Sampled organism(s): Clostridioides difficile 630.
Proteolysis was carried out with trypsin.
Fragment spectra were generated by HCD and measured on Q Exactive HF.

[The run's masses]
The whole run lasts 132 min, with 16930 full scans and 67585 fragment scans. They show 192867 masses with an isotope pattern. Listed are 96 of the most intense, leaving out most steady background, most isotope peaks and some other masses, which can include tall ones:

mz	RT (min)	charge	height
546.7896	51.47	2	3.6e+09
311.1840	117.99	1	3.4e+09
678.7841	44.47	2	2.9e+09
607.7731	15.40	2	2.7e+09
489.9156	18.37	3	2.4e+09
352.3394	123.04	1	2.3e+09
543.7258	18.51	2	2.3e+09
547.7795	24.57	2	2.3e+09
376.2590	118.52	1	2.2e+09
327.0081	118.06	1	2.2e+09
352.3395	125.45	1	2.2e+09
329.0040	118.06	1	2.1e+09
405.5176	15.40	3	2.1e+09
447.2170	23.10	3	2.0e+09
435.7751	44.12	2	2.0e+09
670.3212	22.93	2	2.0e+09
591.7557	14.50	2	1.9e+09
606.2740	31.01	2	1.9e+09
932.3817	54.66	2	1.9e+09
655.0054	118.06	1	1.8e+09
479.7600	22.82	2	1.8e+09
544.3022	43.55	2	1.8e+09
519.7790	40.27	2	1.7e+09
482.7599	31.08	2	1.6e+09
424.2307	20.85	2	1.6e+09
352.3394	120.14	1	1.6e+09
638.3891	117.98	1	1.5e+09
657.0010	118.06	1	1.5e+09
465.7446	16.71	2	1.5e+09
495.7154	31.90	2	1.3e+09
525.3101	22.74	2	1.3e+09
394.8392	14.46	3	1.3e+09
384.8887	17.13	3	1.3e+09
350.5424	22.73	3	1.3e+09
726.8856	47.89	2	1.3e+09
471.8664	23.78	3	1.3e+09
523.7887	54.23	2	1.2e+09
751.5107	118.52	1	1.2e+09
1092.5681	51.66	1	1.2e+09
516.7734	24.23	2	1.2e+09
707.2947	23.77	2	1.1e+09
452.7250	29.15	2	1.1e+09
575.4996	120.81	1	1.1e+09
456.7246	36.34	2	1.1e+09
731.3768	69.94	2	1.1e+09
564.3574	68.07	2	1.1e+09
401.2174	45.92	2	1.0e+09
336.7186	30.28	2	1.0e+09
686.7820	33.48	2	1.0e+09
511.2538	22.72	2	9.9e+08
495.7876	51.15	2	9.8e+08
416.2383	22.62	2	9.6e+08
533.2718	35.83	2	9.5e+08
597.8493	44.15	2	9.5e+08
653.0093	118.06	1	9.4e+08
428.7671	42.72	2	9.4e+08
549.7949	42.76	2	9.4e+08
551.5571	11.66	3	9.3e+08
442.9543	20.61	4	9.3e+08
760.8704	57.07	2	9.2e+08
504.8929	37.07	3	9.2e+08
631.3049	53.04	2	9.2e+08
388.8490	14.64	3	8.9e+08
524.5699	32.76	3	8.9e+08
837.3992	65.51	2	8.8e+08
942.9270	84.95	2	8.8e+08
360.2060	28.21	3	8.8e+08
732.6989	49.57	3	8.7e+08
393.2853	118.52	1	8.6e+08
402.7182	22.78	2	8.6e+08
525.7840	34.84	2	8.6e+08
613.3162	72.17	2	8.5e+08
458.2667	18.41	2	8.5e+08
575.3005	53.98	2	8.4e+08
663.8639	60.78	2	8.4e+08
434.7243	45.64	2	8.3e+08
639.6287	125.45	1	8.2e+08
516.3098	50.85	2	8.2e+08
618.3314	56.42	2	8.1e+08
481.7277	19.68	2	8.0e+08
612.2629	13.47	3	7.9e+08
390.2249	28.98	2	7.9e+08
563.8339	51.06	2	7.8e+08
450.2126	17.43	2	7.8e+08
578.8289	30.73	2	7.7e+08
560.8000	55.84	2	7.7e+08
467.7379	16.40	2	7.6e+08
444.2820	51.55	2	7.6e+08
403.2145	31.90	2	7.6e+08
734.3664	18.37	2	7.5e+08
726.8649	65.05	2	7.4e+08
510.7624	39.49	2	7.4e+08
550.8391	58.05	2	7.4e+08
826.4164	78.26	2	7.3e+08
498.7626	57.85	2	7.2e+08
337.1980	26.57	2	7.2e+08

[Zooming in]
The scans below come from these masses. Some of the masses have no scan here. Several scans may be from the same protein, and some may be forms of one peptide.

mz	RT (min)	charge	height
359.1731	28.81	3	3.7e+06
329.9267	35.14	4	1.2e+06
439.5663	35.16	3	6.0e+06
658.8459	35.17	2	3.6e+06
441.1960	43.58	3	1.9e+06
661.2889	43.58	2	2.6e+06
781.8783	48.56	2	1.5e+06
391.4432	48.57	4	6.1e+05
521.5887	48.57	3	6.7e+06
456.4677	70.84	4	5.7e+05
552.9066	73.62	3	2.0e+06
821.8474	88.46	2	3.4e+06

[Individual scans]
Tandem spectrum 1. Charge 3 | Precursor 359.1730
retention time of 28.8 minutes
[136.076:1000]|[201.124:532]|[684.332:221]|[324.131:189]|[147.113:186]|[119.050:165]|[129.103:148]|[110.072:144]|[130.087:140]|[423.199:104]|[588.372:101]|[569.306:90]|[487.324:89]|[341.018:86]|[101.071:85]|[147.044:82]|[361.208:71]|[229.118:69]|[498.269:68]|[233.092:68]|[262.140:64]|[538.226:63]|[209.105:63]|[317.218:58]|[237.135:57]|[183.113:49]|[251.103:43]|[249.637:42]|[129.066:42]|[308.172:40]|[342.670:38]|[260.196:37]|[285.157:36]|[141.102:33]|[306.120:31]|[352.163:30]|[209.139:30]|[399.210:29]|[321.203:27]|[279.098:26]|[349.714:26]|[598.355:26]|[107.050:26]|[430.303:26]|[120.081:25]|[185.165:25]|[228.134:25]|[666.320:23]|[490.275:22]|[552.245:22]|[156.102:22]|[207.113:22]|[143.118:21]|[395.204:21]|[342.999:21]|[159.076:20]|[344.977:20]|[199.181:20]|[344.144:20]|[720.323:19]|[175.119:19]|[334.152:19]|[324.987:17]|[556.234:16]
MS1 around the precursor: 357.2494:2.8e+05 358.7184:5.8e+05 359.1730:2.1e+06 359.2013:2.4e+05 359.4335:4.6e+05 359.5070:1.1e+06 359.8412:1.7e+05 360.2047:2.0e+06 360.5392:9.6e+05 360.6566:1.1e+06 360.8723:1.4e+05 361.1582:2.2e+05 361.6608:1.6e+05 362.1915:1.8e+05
Annotation: 147.11: y(1) +K, 262.14: y(2) +D, 361.21: y(3) +V, 498.27: y(4) +H, 249.64: y(4)²⁺, 569.31: y(5) +A, 285.16: y(5)²⁺, 684.33: y(6) +D, 342.67: y(6)²⁺, 399.21: y(7)²⁺ +L, 279.10: b(2) +YD, 129.10: y(1)-H2O, 130.09: y(1)-NH3, 666.32: y(6)-H2O, 334.15: y(6)-NH3²⁺, 251.10: a(2), 201.12: internal DL-CO, 209.11: internal AH, 209.14: internal HV-CO, 229.12: internal DL, 237.14: internal HV, 308.17: internal AHV, 324.13: internal DAH, 344.14: internal DLD, 352.16: internal HVD, 423.20: internal DAHV, 110.07: imm. H, 136.08: imm. Y
Candidate sequences: {"YDLDAHVDK": "very high"}
Source protein: Aminotransferase (CD630_36640, Q181R8)

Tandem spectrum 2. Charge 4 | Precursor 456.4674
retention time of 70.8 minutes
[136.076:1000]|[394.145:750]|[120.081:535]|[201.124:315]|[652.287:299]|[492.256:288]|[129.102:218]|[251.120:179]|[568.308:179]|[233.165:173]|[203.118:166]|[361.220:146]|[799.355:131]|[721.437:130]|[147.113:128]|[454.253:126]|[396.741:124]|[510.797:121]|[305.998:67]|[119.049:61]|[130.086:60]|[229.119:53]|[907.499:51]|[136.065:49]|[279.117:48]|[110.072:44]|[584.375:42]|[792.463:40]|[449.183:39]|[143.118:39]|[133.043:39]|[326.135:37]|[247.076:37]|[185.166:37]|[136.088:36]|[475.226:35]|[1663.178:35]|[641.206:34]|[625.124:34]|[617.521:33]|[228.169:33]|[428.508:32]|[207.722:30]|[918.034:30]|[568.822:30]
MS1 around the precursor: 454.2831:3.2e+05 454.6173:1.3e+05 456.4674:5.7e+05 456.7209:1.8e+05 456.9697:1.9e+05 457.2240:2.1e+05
Annotation: 147.11: y(1) +K, 584.38: y(5), 721.44: y(6) +H, 361.22: y(6)²⁺, 792.46: y(7) +A, 396.74: y(7)²⁺, 907.50: y(8) +D, 454.25: y(8)²⁺, 510.80: y(9)²⁺ +L, 568.31: y(10)²⁺ +D, 279.12: b(2) +FM, 394.15: b(3) +D, 129.10: y(1)-H2O, 130.09: y(1)-NH3, 251.12: a(2), 201.12: internal DL-CO, 229.12: internal DL, 247.08: internal MD, 110.07: imm. H, 120.08: imm. F, 136.08: imm. Y
Candidate sequences: {"FMDMYDLDAHVD[Dehydrated]KIK": "high"}
Source protein: Aminotransferase (CD630_36640, Q181R8)

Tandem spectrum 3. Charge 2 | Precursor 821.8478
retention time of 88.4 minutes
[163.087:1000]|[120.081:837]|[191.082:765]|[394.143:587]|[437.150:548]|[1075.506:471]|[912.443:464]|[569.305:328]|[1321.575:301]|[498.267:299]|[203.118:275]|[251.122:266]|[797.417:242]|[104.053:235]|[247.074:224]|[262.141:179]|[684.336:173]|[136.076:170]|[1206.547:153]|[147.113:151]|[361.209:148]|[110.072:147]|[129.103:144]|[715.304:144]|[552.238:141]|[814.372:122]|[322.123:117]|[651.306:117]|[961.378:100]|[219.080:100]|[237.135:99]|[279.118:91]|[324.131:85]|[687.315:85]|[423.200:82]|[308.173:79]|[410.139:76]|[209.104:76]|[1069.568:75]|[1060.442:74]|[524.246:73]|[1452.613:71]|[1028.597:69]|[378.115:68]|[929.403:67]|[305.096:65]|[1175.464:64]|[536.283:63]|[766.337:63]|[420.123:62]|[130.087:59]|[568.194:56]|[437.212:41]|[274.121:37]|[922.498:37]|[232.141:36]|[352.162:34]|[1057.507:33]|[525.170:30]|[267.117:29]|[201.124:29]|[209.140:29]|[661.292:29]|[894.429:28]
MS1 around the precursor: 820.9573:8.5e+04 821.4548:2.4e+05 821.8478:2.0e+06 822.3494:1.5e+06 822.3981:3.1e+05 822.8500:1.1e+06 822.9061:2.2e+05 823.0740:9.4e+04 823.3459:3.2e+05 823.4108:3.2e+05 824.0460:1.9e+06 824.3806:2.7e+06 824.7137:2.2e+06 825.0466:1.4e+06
Compared with scan 1, this peptide measures about 567.18 Da heavier. Shared peaks include scan 1's y(1), y(2), y(3), y(4), y(5) and y(6).
Annotation: 147.11: y(1) +K, 262.14: y(2) +D, 361.21: y(3) +V, 498.27: y(4) +H, 569.31: y(5) +A, 684.34: y(6) +D, 797.42: y(7) +L, 912.44: y(8) +D, 1075.51: y(9) +Y, 1206.55: y(10) +M, 1321.58: y(11) +D, 661.29: y(11)²⁺, 1452.61: y(12) +M, 191.08: b(1) +[Carbamyl]-F, 322.12: b(2) +M, 437.15: b(3) +D, 568.19: b(4) +M, 129.10: y(1)-H2O, 130.09: y(1)-NH3, 894.43: y(8)-H2O, 163.09: a(1), 209.10: internal AH, 209.14: internal HV-CO, 219.08: internal MD-CO, 237.14: internal HV, 247.07: internal MD, 308.17: internal AHV, 324.13: internal DAH, 352.16: internal HVD, 378.12: internal MDM, 410.14: internal DMY, 423.20: internal DAHV, 437.21: internal LDAH, 104.05: imm. M, 110.07: imm. H, 120.08: imm. F, 136.08: imm. Y
Candidate sequences: {"[Carbamyl]-FMDMYDLDAHVDK": "high"}
Source protein: Aminotransferase (CD630_36640, Q181R8)

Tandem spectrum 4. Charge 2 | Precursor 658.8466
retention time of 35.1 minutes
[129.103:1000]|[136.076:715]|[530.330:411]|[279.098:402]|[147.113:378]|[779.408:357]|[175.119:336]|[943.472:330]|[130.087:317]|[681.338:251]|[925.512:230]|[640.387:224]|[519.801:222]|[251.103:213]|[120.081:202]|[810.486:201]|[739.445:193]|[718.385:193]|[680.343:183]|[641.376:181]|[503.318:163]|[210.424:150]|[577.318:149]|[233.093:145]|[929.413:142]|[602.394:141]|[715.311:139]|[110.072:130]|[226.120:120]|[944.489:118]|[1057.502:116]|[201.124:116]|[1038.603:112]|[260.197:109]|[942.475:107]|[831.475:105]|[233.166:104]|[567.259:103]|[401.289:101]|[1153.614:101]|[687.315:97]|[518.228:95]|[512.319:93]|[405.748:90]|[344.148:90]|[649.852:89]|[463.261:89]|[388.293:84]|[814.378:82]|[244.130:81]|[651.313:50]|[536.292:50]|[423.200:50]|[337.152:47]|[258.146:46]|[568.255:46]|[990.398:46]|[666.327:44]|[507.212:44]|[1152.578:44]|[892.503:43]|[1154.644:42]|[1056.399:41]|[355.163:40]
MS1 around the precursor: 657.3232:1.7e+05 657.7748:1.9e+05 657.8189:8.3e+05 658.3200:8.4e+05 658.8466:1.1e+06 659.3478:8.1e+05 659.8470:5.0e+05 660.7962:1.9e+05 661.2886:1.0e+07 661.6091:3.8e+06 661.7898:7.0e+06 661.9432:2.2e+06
Against scan 1, the neutral mass is about 241.18 Da heavier. The peaks in common include scan 1's b(2) and y(1). Shifted by that mass, divided by the ion's charge: that scan's y(2) to 503.32 (y(4) here), y(3) to 602.39 (y(5) here), y(4) to 739.45 (y(6) here), y(5) to 810.49 (y(7) here), y(5)²⁺ to 405.75 (y(7)²⁺ here).
Annotation: 147.11: y(1) +K, 260.20: y(2) +I, 388.29: y(3) +K, 503.32: y(4) +D, 602.39: y(5) +V, 739.45: y(6) +H, 810.49: y(7) +A, 405.75: y(7)²⁺, 925.51: y(8) +D, 463.26: y(8)²⁺, 1038.60: y(9) +L, 519.80: y(9)²⁺, 1153.61: y(10) +D, 577.32: y(10)²⁺, 279.10: b(2) +YD, 507.21: b(4) +LD, 715.31: b(6) +AH, 814.38: b(7) +V, 929.41: b(8) +D, 1057.50: b(9) +K, 129.10: y(1)-H2O, 130.09: y(1)-NH3, 1152.58: b(10)-H2O, 251.10: a(2), 687.32: a(6), 649.85: precursor-H2O²⁺, 244.13: internal DK, 344.15: internal DLD, 423.20: internal DAHV, 110.07: imm. H, 136.08: imm. Y
Candidate sequences: {"YDLDAHVDKIK": "very high"}
Source protein: Aminotransferase (CD630_36640, Q181R8)

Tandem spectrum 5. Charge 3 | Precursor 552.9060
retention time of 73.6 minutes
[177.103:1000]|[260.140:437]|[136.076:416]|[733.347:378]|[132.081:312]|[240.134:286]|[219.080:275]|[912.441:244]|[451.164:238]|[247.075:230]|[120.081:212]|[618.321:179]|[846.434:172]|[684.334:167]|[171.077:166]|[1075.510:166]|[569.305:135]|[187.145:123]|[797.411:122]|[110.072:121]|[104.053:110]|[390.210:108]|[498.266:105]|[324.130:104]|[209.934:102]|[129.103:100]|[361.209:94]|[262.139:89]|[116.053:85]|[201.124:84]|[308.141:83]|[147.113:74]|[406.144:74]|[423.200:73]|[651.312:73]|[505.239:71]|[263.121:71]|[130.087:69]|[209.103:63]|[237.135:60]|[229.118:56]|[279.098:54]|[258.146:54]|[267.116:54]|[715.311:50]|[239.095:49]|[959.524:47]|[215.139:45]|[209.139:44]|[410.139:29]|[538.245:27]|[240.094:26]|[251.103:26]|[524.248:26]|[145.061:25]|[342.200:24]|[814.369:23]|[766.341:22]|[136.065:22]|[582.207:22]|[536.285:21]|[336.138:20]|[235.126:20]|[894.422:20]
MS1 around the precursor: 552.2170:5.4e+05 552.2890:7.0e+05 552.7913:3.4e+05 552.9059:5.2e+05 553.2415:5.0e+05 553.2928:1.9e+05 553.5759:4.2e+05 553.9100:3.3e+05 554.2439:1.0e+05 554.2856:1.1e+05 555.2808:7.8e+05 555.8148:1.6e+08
Against scan 3, the neutral mass is about 14.02 Da heavier. Recurring here: scan 3's y(2), y(3), y(4), y(5), y(6), y(7), y(8) and y(9). Moved by the same mass: that scan's b(2) to 336.14, b(3) to 451.16, b(4) to 582.21.
Annotation: 147.11: y(1) +K, 262.14: y(2) +D, 361.21: y(3) +V, 498.27: y(4) +H, 569.31: y(5) +A, 684.33: y(6) +D, 797.41: y(7) +L, 912.44: y(8) +D, 1075.51: y(9) +Y, 336.14: b(2) +[Carbamidomethyl]-FM, 451.16: b(3) +D, 582.21: b(4) +M, 129.10: y(1)-H2O, 130.09: y(1)-NH3, 390.21: y(7)-H2O²⁺, 894.42: y(8)-H2O, 177.10: a(1), 308.14: a(2), 201.12: internal DL-CO, 209.10: internal AH, 209.14: internal HV-CO, 219.08: internal MD-CO, 229.12: internal DL, 237.14: internal HV, 247.08: internal MD, 251.10: internal YD-CO, 279.10: internal YD, 324.13: internal DAH, 410.14: internal DMY, 423.20: internal DAHV, 104.05: imm. M, 110.07: imm. H, 120.08: imm. F, 136.08: imm. Y
Candidate sequences: {"[Carbamidomethyl]-FMDMYDLDAHVDK": "moderate"}
Source protein: Aminotransferase (CD630_36640, Q181R8), if the peptide is right

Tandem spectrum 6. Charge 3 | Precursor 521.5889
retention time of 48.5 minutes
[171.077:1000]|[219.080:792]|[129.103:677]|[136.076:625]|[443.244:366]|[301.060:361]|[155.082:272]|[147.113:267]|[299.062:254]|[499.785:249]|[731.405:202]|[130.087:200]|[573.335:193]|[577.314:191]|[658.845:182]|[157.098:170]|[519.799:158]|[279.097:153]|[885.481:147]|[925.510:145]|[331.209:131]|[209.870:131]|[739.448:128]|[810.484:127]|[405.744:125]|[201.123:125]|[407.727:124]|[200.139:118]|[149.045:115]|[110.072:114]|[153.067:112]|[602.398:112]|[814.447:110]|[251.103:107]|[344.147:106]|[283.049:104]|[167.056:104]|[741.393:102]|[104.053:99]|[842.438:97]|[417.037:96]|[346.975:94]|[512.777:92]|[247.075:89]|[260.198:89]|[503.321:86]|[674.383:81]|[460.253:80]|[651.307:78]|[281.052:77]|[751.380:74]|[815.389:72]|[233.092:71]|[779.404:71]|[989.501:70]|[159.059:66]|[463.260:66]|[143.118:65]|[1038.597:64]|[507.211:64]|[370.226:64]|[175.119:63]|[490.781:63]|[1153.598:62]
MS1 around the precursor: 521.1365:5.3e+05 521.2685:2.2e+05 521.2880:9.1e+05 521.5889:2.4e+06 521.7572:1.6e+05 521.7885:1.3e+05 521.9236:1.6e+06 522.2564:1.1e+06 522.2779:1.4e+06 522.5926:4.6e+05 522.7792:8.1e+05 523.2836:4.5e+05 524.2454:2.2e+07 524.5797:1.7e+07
Compared with scan 4, the neutral mass is about 246.07 Da heavier. The peaks in common include that scan's y(6), y(7), y(7)²⁺, y(8), y(8)²⁺, y(9), y(9)²⁺ and y(10)²⁺.
Annotation: 147.11: y(1) +K, 260.20: y(2) +I, 503.32: y(4) +DK, 739.45: y(6) +HV, 370.23: y(6)²⁺, 810.48: y(7) +A, 405.74: y(7)²⁺, 925.51: y(8) +D, 463.26: y(8)²⁺, 1038.60: y(9) +L, 519.80: y(9)²⁺, 577.31: y(10)²⁺ +D, 658.85: y(11)²⁺ +Y, 247.08: b(2) +DM, 129.10: y(1)-H2O, 130.09: y(1)-NH3, 219.08: a(2), 344.15: internal DLD, 507.21: internal YDLD, 104.05: imm. M, 110.07: imm. H, 136.08: imm. Y
Candidate sequences: {"DMYDLDAHVDKIK": "very high"}
Source protein: Aminotransferase (CD630_36640, Q181R8)

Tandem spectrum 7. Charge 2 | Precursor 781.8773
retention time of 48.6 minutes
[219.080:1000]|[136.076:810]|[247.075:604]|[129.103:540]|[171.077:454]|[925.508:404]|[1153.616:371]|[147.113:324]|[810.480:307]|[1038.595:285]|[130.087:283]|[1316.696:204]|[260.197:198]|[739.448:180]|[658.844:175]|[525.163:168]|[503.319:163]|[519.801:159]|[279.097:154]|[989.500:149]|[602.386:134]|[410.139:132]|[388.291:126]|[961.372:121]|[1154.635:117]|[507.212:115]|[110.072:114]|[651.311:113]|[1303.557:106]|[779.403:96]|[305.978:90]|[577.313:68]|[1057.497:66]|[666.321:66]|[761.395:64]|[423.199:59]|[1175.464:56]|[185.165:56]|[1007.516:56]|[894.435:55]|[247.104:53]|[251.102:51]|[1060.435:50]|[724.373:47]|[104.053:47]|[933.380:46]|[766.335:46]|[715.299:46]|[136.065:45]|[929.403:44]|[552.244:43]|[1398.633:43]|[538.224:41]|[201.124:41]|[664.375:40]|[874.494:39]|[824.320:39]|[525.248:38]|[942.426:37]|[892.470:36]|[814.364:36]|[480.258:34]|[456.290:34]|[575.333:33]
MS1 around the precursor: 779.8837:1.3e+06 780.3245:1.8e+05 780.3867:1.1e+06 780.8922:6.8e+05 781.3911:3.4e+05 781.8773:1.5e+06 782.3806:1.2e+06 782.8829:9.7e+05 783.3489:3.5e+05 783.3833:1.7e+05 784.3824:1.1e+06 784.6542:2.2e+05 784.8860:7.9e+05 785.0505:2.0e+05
The same neutral mass as scan 6, in a different charge state and at about the same time. Recurring here: scan 6's y(4), y(6), y(7), y(8), y(9), y(9)²⁺, y(10)²⁺ and y(11)²⁺.
Annotation: 147.11: y(1) +K, 260.20: y(2) +I, 388.29: y(3) +K, 503.32: y(4) +D, 602.39: y(5) +V, 739.45: y(6) +H, 810.48: y(7) +A, 925.51: y(8) +D, 1038.60: y(9) +L, 519.80: y(9)²⁺, 1153.62: y(10) +D, 577.31: y(10)²⁺, 1316.70: y(11) +Y, 658.84: y(11)²⁺, 724.37: y(12)²⁺ +M, 247.08: b(2) +DM, 410.14: b(3) +Y, 525.16: b(4) +D, 824.32: b(7) +LDA, 961.37: b(8) +H, 1060.44: b(9) +V, 1175.46: b(10) +D, 1303.56: b(11) +K, 129.10: y(1)-H2O, 130.09: y(1)-NH3, 1398.63: b(12)-H2O, 219.08: a(2), 933.38: a(8), 251.10: internal YD-CO, 279.10: internal YD, 423.20: internal DAHV, 480.26: internal HVDK, 507.21: internal YDLD, 104.05: imm. M, 110.07: imm. H, 136.08: imm. Y
Candidate sequences: {"DMYDLDAHVDKIK": "very high"}
Source protein: Aminotransferase (CD630_36640, Q181R8)

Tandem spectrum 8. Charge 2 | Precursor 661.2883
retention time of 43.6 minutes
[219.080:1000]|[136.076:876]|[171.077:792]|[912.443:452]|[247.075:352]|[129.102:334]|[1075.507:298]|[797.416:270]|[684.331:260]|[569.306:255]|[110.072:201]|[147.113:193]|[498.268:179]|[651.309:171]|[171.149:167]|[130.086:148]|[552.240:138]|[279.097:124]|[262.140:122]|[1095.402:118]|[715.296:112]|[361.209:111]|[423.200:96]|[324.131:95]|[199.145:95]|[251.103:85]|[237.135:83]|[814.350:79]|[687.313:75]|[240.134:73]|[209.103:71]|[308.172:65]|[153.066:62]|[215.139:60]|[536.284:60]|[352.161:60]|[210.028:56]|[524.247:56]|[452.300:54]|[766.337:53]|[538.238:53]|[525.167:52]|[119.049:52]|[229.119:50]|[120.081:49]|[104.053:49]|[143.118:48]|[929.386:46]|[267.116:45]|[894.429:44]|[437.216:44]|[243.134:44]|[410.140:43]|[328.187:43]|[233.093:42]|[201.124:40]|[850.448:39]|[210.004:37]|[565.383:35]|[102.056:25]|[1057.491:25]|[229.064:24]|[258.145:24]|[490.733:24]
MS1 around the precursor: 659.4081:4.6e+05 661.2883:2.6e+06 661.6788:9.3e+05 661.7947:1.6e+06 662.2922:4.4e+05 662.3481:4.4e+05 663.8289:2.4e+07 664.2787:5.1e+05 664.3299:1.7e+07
Compared with scan 7, this peptide measures about 241.18 Da lighter. The peaks in common include scan 7's b(2), b(3), b(4) and y(1). Moved by the same mass: scan 7's y(4) to 262.14 (y(2) here), y(5) to 361.21 (y(3) here), y(6) to 498.27 (y(4) here), y(7) to 569.31 (y(5) here), y(8) to 684.33 (y(6) here).
Annotation: 147.11: y(1) +K, 262.14: y(2) +D, 361.21: y(3) +V, 498.27: y(4) +H, 569.31: y(5) +A, 684.33: y(6) +D, 797.42: y(7) +L, 912.44: y(8) +D, 1075.51: y(9) +Y, 247.08: b(2) +DM, 410.14: b(3) +Y, 525.17: b(4) +D, 129.10: y(1)-H2O, 130.09: y(1)-NH3, 894.43: y(8)-H2O, 1057.49: y(9)-H2O, 229.06: b(2)-H2O, 219.08: a(2), 201.12: internal DL-CO, 209.10: internal AH, 229.12: internal DL, 237.14: internal HV, 251.10: internal YD-CO, 279.10: internal YD, 308.17: internal AHV, 324.13: internal DAH, 352.16: internal HVD, 423.20: internal DAHV, 437.22: internal LDAH, 104.05: imm. M, 110.07: imm. H, 136.08: imm. Y
Candidate sequences: {"DMYDLDAHVDK": "very high"}
Source protein: Aminotransferase (CD630_36640, Q181R8)

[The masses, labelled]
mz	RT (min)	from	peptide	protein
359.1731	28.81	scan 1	YDLDAHVDK	Aminotransferase (Q181R8)
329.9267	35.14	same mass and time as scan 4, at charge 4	YDLDAHVDKIK	Aminotransferase (Q181R8)
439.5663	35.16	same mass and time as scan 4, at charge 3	YDLDAHVDKIK	Aminotransferase (Q181R8)
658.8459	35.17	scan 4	YDLDAHVDKIK	Aminotransferase (Q181R8)
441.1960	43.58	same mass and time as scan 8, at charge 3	DMYDLDAHVDK	Aminotransferase (Q181R8)
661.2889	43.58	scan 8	DMYDLDAHVDK	Aminotransferase (Q181R8)
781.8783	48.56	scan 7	DMYDLDAHVDKIK	Aminotransferase (Q181R8)
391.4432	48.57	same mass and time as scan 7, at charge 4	DMYDLDAHVDKIK	Aminotransferase (Q181R8)
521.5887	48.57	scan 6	DMYDLDAHVDKIK	Aminotransferase (Q181R8)
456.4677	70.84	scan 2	FMDMYDLDAHVD[Dehydrated]KIK	Aminotransferase (Q181R8)
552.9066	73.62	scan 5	[Carbamidomethyl]-FMDMYDLDAHVDK (uncertain)	Aminotransferase (Q181R8), if the peptide is right
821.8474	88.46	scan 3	[Carbamyl]-FMDMYDLDAHVDK	Aminotransferase (Q181R8)

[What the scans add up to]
- Scans 1, 2, 3, 4, 6, 7 and 8: 6 peptides of Aminotransferase (CD630_36640, Q181R8). These scans cover residues 280-294 of its 398 residues. Scan 5 may belong here too.